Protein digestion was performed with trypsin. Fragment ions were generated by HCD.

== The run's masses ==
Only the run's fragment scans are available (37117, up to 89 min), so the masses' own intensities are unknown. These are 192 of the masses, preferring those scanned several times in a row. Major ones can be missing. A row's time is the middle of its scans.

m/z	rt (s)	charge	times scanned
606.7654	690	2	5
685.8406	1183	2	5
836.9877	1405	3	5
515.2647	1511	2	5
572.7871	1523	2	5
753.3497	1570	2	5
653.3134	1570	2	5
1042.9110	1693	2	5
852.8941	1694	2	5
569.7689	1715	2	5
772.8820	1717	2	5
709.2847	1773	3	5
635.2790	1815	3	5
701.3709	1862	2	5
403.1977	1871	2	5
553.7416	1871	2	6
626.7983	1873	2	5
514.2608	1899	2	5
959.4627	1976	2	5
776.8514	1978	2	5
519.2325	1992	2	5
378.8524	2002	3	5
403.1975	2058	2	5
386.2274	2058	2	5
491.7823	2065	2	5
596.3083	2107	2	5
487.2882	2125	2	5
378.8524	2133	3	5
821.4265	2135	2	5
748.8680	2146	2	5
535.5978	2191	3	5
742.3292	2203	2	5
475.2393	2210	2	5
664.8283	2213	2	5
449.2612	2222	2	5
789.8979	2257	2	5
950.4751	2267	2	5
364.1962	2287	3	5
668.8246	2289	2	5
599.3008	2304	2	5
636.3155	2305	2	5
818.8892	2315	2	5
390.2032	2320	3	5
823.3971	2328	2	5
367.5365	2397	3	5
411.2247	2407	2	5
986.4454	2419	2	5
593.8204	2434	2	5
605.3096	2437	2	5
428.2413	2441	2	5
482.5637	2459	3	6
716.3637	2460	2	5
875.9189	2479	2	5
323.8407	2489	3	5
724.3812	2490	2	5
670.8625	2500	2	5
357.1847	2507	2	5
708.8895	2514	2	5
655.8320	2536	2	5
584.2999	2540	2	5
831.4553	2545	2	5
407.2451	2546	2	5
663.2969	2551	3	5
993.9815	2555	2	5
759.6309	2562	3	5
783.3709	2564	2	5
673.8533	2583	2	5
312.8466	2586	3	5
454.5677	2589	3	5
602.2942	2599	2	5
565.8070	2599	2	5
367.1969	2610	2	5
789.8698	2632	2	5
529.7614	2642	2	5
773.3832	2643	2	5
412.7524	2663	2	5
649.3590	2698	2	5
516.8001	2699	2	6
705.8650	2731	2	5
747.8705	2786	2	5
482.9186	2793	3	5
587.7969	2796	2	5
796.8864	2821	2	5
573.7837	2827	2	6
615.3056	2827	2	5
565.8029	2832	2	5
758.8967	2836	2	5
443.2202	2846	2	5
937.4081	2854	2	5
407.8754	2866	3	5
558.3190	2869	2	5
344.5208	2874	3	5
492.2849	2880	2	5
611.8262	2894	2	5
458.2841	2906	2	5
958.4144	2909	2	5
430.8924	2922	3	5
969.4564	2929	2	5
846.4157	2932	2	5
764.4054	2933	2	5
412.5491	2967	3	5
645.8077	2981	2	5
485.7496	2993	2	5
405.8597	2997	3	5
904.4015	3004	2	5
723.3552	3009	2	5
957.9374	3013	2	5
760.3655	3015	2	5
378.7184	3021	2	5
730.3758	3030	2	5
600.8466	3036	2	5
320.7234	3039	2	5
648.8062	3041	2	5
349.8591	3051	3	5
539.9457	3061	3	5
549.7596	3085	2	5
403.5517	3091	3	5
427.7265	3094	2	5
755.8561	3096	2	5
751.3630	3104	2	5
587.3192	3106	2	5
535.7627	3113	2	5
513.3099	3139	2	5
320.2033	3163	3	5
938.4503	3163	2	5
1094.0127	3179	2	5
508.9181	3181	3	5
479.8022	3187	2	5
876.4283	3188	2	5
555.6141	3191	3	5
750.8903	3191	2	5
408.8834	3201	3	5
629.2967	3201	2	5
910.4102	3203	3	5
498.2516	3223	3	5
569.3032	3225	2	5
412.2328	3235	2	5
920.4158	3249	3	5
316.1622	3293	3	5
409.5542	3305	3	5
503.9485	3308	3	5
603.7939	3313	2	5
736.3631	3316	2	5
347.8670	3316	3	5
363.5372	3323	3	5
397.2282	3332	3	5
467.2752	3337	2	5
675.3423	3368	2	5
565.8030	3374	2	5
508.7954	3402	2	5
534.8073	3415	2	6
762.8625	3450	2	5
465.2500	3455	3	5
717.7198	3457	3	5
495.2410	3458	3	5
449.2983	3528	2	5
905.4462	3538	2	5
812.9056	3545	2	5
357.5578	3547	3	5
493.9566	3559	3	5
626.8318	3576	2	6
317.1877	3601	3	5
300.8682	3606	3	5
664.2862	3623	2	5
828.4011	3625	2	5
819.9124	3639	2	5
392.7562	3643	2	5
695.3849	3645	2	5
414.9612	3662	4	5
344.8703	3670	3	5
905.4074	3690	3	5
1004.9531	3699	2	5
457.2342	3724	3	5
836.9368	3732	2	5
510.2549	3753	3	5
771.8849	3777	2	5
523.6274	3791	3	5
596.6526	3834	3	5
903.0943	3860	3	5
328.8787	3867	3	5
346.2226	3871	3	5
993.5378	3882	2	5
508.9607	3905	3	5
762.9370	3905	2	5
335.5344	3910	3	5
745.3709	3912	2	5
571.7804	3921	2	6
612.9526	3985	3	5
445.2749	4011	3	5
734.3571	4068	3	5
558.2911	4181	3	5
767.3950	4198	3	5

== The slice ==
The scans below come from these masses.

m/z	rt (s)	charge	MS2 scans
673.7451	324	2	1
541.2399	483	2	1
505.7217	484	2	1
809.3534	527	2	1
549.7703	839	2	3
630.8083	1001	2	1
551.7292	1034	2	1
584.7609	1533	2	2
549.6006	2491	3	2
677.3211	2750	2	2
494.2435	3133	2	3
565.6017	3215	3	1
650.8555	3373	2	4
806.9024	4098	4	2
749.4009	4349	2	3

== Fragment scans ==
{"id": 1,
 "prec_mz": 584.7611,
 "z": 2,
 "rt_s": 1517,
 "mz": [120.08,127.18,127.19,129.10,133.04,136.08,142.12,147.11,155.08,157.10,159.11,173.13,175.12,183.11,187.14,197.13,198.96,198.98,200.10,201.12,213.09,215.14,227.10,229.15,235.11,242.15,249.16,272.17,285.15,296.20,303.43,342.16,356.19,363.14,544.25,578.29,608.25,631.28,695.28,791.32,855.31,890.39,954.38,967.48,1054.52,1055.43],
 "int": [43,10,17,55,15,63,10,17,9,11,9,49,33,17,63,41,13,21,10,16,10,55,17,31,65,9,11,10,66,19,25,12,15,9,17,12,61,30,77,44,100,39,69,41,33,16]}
Assignment: LTVC(+57.02)SPM(+15.99)GC(+57.02)K
Confidence: firm, 99%
Peak assignments: y1-18 129.10; imm C(cam) 133.04; y1 147.11; a2 187.14; b2-18 197.13; b2 215.14; b3-18 296.20; y5-64 544.25; y5 608.25; y6-64 631.28; y6 695.28; y7-64 791.32; y7 855.31; y8 954.38; y9 1055.43

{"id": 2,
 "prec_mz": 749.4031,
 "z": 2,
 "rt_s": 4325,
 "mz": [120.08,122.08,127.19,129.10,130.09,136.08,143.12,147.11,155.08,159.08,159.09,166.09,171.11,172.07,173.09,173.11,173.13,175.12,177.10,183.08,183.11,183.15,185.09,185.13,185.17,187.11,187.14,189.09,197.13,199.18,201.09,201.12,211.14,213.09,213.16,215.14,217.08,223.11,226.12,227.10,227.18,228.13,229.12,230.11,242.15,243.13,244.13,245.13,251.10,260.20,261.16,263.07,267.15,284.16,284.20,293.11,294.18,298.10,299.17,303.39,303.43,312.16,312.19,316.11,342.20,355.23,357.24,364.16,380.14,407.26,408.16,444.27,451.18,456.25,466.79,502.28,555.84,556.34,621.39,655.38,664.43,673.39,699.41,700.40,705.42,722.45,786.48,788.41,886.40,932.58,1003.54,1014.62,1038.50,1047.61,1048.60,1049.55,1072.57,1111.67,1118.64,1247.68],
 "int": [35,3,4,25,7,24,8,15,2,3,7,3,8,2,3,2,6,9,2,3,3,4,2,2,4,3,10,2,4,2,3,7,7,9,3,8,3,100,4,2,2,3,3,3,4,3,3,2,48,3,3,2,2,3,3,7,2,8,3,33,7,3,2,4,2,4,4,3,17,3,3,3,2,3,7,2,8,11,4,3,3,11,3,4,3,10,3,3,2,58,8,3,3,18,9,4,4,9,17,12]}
Assignment: SYEADPLTTLFIK
Confidence: good, 90%
Peak assignments: imm F 120.08; y1-18 129.10; y1-17 130.09; imm Y 136.08; y1 147.11; EA-28 internal 173.09; EA-18 internal 183.08; PL-28 internal 183.15; DP-28 internal 185.09; LT-28 internal 187.14; LT-18 internal 197.13; EA internal 201.09; PL internal 211.14; DP internal 213.09; LT internal 215.14; a2 223.11; b2 251.10; y2 260.20; LF internal 261.16; YE internal 293.11; PLT-18 internal 294.18; EAD-18 internal 298.10; PLT internal 312.19; EAD internal 316.11; b3 380.14; y3 407.26; b4 451.18; y8^2+ 466.79; y5 621.39; PLTTLF internal 673.39; y6-17 705.42; y6 722.45; y8 932.58; y9 1047.61; y10 1118.64; y11 1247.68

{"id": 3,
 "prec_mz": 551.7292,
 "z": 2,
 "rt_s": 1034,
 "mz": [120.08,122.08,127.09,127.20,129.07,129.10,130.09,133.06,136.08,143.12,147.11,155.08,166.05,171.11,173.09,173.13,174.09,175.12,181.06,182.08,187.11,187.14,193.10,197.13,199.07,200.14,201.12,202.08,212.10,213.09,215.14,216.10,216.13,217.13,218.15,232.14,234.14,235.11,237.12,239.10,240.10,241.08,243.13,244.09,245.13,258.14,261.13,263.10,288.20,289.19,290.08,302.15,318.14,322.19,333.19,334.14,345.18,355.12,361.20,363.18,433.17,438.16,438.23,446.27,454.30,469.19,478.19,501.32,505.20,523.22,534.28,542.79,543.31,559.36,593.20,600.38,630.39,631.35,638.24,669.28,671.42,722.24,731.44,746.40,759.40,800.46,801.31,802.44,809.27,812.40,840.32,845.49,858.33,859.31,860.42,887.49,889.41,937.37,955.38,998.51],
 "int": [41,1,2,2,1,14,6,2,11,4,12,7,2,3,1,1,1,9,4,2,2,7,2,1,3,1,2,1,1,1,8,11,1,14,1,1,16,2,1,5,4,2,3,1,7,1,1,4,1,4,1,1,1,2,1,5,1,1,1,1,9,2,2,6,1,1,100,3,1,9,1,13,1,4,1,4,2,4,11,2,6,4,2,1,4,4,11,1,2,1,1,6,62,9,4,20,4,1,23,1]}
Assignment: FPGYDC(+57.02)ESK
Confidence: firm, 99%
Peak assignments: imm F 120.08; PG-28 internal 127.09; y1-18 129.10; y1-17 130.09; imm Y 136.08; y1 147.11; PG internal 155.08; y2-18 216.13; a2 217.13; y2 234.14; b2 245.13; C(+57.02)E internal 290.08; b3 302.15; PGY internal 318.14; y3-18 345.18; y3 363.18; PGYD internal 433.17; y8-18^2+ 469.19; y8^2+ 478.19; y4-18 505.20; y4 523.22; PGYDC(+57.02) internal 593.20; y5 638.24; PGYDC(+57.02)E internal 722.24; y6 801.31; y7-18 840.32; y7 858.33; y8-18 937.37; y8 955.38

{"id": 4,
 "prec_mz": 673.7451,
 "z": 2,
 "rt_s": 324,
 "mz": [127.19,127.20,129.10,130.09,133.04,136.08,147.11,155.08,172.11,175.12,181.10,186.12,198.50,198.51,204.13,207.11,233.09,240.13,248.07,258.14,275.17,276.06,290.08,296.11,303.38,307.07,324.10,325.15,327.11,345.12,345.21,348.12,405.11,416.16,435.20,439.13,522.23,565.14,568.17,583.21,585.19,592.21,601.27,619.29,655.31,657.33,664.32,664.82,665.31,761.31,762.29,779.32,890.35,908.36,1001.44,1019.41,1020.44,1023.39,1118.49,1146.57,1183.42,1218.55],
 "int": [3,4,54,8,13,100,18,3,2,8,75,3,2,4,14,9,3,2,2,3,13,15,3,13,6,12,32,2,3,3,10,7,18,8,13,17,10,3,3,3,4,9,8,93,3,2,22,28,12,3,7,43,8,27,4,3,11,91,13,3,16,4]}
Assignment: YC(+57.02)DEC(+57.02)PSC(+57.02)AGK
Confidence: firm, 99%
Peak assignments: y1-18 129.10; y1-17 130.09; imm C(cam) 133.04; imm Y 136.08; y1 147.11; y2-18 186.12; y2 204.13; SC(+57.02) internal 248.07; y3-17 258.14; y3 275.17; C(+57.02)D internal 276.06; EC(+57.02) internal 290.08; a2 296.11; b2 324.10; C(+57.02)PS-18 internal 327.11; C(+57.02)PS internal 345.12; C(+57.02)DE internal 405.11; PSC(+57.02)A internal 416.16; y4 435.20; b3 439.13; y5 522.23; C(+57.02)DEC(+57.02) internal 565.14; b4 568.17; y10-18^2+ 583.21; y10^2+ 592.21; y6-18 601.27; y6 619.29; y7-18 761.31; y7-17 762.29; y7 779.32; y8-18 890.35; y8 908.36; y9 1023.39; y10 1183.42

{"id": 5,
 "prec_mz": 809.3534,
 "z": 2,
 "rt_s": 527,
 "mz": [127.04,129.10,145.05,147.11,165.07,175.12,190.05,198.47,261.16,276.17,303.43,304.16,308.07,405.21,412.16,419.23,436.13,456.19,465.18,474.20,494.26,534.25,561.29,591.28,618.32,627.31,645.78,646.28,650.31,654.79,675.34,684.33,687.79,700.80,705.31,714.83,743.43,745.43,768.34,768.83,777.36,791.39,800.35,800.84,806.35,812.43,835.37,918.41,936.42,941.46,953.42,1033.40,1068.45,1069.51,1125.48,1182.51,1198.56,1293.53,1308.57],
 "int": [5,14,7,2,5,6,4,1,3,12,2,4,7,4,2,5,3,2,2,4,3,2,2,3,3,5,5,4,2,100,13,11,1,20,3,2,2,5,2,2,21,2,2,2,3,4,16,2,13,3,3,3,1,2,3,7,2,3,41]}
Assignment: (+42.01)-M(+15.99)ETEQEKGPPEER
Confidence: good, 90%
Peak assignments: y1 175.12; b1 190.05; y2 304.16; y10-17^2+ 591.28; y5 627.31; y11^2+ 650.31; y6 684.33; y12^2+ 714.83; precursor-64^2+ 777.36; precursor-18^2+ 800.35; precursor-17^2+ 800.84; y7 812.43; y8 941.46; y10 1198.56

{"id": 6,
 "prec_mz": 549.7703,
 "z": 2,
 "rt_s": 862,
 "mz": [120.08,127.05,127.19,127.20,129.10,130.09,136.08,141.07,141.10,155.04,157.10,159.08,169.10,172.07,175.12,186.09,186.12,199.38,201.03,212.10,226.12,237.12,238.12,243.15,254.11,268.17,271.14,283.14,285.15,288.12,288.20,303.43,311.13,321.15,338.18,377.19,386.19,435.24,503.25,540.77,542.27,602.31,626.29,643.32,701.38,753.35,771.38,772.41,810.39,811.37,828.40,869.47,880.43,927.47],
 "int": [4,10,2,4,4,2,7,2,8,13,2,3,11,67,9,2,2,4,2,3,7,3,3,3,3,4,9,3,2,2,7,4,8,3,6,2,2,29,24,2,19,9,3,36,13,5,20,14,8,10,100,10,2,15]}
Assignment: GNVGQTGFYR
Confidence: firm, 99%
Peak assignments: imm F 120.08; VG-28 internal 129.10; imm Y 136.08; TG-18 internal 141.07; b2-17 155.04; VG internal 157.10; TG internal 159.08; b2 172.07; y1 175.12; GQ internal 186.09; a3 243.15; b3-17 254.11; b3 271.14; VGQ internal 285.15; b4-17 311.13; y2-17 321.15; y2 338.18; y6-18^2+ 377.19; y6^2+ 386.19; precursor-18^2+ 540.77; y4 542.27; y5-17 626.29; y5 643.32; y6 771.38; y7-18 810.39; y7-17 811.37; y7 828.40; y8 927.47

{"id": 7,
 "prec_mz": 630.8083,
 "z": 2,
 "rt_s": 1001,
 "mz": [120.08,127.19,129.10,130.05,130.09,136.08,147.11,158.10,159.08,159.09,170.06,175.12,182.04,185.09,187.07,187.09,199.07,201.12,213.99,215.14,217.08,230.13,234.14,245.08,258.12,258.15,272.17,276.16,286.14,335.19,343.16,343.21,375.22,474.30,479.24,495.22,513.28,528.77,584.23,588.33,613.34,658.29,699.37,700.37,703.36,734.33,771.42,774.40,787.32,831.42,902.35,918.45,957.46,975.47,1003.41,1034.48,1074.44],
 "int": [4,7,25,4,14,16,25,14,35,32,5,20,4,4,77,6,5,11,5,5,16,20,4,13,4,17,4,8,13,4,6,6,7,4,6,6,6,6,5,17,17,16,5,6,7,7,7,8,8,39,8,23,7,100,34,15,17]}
Assignment: DAVGSGADNVVEK
Confidence: firm, 99%
Peak assignments: y1-18 129.10; y1-17 130.09; y1 147.11; a2 159.08; b2 187.07; a3 258.15; y2 276.16; b3 286.14; b4 343.16; y3 375.22; y10-18^2+ 479.24; y11-18^2+ 528.77; y5 588.33; y6 703.36; y7 774.40; b9 787.32; y8 831.42; y9 918.45; y10-18 957.46; y10 975.47

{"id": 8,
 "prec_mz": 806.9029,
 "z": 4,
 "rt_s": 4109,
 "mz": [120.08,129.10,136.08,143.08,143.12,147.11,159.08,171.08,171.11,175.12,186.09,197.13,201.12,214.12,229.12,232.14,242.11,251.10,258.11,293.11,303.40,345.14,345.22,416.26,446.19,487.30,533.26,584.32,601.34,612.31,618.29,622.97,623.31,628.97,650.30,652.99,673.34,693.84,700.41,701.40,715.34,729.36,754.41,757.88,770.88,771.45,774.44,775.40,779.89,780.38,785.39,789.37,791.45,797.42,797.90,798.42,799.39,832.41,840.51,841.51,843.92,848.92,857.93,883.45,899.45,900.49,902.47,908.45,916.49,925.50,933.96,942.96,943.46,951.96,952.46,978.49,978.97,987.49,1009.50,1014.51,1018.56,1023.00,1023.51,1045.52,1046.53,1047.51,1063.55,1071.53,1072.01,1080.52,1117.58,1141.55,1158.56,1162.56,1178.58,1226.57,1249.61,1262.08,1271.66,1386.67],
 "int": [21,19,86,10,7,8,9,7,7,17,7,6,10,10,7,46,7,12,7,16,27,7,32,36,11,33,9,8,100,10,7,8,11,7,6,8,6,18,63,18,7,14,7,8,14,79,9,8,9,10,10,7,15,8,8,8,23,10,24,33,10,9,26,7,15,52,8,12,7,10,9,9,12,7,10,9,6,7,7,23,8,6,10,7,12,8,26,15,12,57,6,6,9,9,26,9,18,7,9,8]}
Assignment: AAAEAHHKAIGSVDSNGVTSAADYEAVNAALGR isolated at M+1
Confidence: good, 85%
Peak assignments: imm Y 136.08; b2 143.08; IG-28 internal 143.12; SA internal 159.08; IG internal 171.11; y1 175.12; NA internal 186.09; VT internal 201.12; b3 214.12; y2 232.14; AAD internal 258.11; YE internal 293.11; SAAD internal 345.14; y3 345.22; y4 416.26; y5 487.30; y6-17 584.32; y6 601.34; y7 700.41; y8-17 754.41; y8 771.45; b16^2+ 780.38; b8-17 799.39; y9-17 883.45; y9 900.49; b20-18^2+ 943.46; b20^2+ 952.46; b21-18^2+ 978.97; b22-18^2+ 1014.51; b22^2+ 1023.51; y10-17 1046.53; y10 1063.55; b23-18^2+ 1072.01; b24^2+ 1162.56; y11 1178.58; y12 1249.61

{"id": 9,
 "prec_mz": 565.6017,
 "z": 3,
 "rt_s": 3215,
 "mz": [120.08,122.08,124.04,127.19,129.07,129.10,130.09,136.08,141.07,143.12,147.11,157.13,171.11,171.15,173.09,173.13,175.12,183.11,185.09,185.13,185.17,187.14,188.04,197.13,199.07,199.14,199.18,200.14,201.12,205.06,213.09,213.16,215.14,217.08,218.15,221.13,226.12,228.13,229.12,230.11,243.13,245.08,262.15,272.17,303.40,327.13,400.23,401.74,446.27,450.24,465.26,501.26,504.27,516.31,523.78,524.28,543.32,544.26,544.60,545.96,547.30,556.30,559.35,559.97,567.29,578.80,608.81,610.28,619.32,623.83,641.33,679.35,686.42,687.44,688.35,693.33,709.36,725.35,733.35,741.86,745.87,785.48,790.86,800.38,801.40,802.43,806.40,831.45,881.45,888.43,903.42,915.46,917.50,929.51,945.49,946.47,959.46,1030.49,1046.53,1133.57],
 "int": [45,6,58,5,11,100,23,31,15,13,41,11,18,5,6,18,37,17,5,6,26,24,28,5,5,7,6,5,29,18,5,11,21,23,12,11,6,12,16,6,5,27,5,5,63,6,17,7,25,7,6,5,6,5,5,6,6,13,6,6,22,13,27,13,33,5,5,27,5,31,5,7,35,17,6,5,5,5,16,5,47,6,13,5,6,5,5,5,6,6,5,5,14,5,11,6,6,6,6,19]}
Assignment: GM(+15.99)DELSEDDKLTVAR
Confidence: firm, 99%
Peak assignments: b2-64 141.07; y1 175.12; b2 205.06; y7^2+ 401.74; y4 446.27; y8-18^2+ 450.24; y9^2+ 523.78; y9^2+ 13C 524.28; y5 559.35; y10^2+ 567.29; y11^2+ 623.83; y12-18^2+ 679.35; y12^2+ 688.35; y13^2+ 745.87; y8 917.50; y9 1046.53; y10 1133.57

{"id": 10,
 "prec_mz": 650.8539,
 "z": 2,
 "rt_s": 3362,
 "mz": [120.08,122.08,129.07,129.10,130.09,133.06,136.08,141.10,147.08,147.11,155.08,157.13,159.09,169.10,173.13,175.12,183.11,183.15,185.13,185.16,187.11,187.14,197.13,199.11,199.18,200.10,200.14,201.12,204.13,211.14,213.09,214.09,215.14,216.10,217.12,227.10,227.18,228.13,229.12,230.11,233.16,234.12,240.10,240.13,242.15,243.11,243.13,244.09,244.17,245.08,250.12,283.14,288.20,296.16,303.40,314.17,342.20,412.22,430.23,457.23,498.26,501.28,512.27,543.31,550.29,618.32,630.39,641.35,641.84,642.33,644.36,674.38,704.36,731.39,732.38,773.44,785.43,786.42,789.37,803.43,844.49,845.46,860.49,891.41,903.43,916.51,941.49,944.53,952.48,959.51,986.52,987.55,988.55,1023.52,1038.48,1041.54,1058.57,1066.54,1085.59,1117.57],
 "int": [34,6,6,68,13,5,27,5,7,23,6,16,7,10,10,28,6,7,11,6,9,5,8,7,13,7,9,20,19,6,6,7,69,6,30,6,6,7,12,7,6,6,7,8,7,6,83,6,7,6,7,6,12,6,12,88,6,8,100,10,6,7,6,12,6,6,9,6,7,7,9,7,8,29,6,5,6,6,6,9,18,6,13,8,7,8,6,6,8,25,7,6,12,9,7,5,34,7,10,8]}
Assignment: IEVDLSTIPEGK
Confidence: firm, 99%
Peak assignments: y1-18 129.10; y1-17 130.09; y1 147.11; LS-28 internal 173.13; LS-18 internal 183.11; IP-28 internal 183.15; y2-17 187.11; PE-28 internal 199.11; LS internal 201.12; y2 204.13; IP internal 211.14; a2 215.14; PE internal 227.10; EV internal 229.12; b2 243.13; y6-17^2+ 314.17; b3 342.20; y4-18 412.22; y4 430.23; b4 457.23; y5 543.31; precursor-18^2+ 641.84; y6 644.36; y7 731.39; y8 844.49; y9-18 941.49; y9 959.51; y10-17 1041.54; y10 1058.57

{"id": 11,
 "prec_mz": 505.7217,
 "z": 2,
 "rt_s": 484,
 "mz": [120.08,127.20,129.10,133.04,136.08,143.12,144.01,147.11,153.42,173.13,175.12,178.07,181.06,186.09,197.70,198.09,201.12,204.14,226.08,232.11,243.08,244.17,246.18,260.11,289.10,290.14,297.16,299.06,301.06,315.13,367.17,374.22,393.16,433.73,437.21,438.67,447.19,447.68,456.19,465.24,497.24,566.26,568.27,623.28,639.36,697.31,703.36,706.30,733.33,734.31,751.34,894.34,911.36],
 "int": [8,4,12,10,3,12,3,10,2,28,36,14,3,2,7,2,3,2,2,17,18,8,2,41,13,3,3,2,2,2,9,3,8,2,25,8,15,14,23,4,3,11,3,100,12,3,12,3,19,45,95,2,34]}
Assignment: VC(+57.02)QGEFDR
Confidence: firm, 99%
Peak assignments: imm F 120.08; imm C(cam) 133.04; y1 175.12; QG internal 186.09; a2 232.11; b2 260.11; C(+57.02)Q internal 289.10; y2 290.14; QGE internal 315.13; y6-18^2+ 367.17; y3 437.21; y7-18^2+ 447.19; y7-17^2+ 447.68; y7^2+ 456.19; y4 566.26; y5 623.28; y6-18 733.33; y6-17 734.31; y6 751.34; y7-17 894.34; y7 911.36

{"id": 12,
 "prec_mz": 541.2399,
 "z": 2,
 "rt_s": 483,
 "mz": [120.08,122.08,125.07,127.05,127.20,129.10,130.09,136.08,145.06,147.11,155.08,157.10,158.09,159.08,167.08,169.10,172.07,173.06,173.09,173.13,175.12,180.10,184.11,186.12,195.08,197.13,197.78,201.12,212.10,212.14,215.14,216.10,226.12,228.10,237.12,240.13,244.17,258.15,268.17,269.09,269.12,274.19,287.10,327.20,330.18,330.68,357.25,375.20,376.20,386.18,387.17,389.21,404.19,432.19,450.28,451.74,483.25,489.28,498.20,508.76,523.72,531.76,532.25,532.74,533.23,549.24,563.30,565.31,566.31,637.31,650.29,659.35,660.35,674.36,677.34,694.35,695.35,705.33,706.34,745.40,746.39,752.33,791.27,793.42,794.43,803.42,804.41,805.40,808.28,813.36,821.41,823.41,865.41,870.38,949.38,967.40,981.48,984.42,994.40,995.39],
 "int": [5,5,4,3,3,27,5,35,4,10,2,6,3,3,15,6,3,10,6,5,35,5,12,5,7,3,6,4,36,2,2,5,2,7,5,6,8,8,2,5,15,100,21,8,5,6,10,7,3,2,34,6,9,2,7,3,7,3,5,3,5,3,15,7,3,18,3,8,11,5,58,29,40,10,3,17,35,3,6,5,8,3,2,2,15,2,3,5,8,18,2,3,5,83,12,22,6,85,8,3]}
Assignment: PNGYTC(+57.02)DVR
Confidence: firm, 99%
Peak assignments: imm Y 136.08; y1-17 158.09; NG internal 172.07; y1 175.12; a2 184.11; b2-17 195.08; b2 212.10; b3 269.12; y2 274.19; y3 389.21; a4 404.19; b4 432.19; b5 533.23; y4 549.24; y5 650.29; b7-17 791.27; y6 813.36; y7 870.38; y8-17 967.40; y8 984.42

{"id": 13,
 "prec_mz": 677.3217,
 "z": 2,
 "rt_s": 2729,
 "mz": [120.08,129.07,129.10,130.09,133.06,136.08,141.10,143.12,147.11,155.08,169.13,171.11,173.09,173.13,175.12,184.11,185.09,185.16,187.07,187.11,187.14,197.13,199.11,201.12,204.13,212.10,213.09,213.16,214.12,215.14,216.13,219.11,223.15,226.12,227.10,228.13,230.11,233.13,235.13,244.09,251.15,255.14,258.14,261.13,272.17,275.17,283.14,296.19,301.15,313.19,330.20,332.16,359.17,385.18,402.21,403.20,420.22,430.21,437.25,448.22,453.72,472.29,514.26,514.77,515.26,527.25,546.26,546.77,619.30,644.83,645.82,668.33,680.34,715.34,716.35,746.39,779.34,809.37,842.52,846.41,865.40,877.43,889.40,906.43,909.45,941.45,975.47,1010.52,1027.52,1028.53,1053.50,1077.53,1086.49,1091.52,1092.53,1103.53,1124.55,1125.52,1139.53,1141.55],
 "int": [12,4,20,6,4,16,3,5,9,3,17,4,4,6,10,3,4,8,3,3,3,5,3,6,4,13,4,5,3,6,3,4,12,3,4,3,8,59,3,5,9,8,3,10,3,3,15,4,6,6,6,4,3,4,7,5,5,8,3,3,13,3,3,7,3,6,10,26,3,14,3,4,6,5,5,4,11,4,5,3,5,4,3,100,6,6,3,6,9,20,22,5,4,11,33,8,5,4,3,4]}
Assignment: AGTAFPENEVYR
Confidence: good, 90%
Peak assignments: imm F 120.08; b2 129.07; imm Y 136.08; y1 175.12; b3-18 212.10; b3 230.11; b4-18 283.14; b4 301.15; y3-17 420.22; b5-18 430.21; y3 437.25; b5 448.22; y7^2+ 453.72; y8^2+ 527.25; precursor-18^2+ 668.33; y5 680.34; y6 809.37; y7-17 889.40; y7 906.43; y8 1053.50; y9 1124.55

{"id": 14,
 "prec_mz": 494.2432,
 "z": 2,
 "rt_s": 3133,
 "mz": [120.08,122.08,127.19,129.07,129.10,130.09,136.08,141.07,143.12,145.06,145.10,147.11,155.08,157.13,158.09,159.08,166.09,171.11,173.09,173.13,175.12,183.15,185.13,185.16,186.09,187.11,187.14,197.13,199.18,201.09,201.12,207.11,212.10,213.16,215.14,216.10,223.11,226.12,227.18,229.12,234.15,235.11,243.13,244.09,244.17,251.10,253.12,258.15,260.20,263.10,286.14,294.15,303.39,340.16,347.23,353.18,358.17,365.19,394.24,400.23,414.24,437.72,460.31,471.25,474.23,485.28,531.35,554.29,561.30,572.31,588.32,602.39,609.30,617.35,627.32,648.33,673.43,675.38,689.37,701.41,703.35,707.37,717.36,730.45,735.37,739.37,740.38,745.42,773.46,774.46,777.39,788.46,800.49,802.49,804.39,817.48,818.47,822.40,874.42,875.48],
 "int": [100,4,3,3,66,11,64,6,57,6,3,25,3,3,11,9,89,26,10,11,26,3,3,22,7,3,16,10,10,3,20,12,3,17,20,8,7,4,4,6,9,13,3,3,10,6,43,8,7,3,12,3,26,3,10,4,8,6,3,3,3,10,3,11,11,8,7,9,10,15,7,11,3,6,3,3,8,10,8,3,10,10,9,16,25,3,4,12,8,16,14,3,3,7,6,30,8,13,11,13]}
Assignment: KLGDASYSF
Confidence: firm, 98%
Peak assignments: imm F 120.08; imm Y 136.08; y1 166.09; y2-18 235.11; GDA internal 244.09; y2 253.12; b4 414.24; b5 485.28; b6-18 554.29; b6 572.31; a7 707.37; b7-18 717.36; b7 735.37; b8-18 804.39; b8 822.40

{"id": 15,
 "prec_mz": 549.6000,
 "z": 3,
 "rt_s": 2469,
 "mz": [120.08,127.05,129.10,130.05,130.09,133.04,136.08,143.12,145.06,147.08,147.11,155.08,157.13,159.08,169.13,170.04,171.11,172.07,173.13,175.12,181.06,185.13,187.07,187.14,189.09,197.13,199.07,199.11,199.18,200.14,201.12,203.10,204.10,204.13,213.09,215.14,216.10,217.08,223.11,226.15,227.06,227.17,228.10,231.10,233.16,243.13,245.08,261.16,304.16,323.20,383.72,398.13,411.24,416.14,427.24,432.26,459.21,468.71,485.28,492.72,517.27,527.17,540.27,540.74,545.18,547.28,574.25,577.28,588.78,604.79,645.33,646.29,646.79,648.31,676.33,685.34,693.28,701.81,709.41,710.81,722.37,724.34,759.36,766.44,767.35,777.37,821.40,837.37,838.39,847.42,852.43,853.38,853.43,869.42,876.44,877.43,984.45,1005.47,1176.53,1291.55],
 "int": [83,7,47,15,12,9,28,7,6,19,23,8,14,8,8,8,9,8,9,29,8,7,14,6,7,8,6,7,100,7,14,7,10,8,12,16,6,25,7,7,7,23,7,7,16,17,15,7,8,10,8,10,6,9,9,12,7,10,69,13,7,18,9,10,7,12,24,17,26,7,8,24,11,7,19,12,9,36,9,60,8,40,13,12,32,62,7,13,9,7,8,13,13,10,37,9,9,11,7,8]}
Assignment: IIEDGNEVTEDREK
Confidence: firm, 99%
Peak assignments: y1-18 129.10; y1-17 130.09; y1 147.11; a2 199.18; b2 227.17; EDGN internal 416.14; y3 432.26; y4 547.28; y10^2+ 588.78; y11^2+ 646.29; y5 676.33; y12-18^2+ 701.81; y12^2+ 710.81; y6-18 759.36; y13^2+ 767.35; y6 777.37; y7 876.44

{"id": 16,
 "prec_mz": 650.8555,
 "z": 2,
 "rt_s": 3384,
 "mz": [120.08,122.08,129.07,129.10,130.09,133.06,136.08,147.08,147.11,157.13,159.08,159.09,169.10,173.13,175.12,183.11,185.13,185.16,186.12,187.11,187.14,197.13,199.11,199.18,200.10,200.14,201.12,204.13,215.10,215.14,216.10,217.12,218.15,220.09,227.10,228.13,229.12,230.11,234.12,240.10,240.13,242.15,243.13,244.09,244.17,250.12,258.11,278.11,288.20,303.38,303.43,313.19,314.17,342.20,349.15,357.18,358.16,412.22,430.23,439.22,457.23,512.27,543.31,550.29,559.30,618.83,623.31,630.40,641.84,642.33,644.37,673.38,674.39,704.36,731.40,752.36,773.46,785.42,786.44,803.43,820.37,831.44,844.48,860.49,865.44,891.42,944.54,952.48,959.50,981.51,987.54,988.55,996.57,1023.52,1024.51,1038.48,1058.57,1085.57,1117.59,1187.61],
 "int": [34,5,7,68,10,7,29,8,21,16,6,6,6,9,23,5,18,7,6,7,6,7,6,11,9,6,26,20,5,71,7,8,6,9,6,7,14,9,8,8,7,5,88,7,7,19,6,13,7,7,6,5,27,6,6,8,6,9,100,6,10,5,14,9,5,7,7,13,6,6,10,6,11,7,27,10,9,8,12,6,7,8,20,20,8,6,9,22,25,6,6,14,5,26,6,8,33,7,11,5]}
Same precursor as scan 10 and at about the same time. Recurring here: that scan's y2, y4, y5, y6, y7, y8, y9 and y10.
Assignment: IEVDLSTIPEGK
Confidence: firm, 99%
Peak assignments: y1-18 129.10; y1-17 130.09; y1 147.11; y2-18 186.12; y2-17 187.11; y2 204.13; a2 215.14; b2 243.13; y6-17^2+ 314.17; b3 342.20; y4-18 412.22; y4 430.23; b4-18 439.22; b4 457.23; y5 543.31; precursor-18^2+ 641.84; precursor-17^2+ 642.33; y6 644.37; y7 731.40; y8 844.48; y9 959.50; y10 1058.57; y11 1187.61

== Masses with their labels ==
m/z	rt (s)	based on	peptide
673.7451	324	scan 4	YC(+57.02)DEC(+57.02)PSC(+57.02)AGK
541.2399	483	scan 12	PNGYTC(+57.02)DVR
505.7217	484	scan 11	VC(+57.02)QGEFDR
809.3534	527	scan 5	(+42.01)-M(+15.99)ETEQEKGPPEER
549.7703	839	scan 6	GNVGQTGFYR
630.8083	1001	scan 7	DAVGSGADNVVEK
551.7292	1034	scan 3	FPGYDC(+57.02)ESK
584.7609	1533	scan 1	LTVC(+57.02)SPM(+15.99)GC(+57.02)K
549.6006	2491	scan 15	IIEDGNEVTEDREK
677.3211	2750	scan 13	AGTAFPENEVYR
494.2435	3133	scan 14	KLGDASYSF
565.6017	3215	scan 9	GM(+15.99)DELSEDDKLTVAR
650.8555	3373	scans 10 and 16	IEVDLSTIPEGK
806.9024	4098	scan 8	AAAEAHHKAIGSVDSNGVTSAADYEAVNAALGR isolated at M+1
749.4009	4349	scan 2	SYEADPLTTLFIK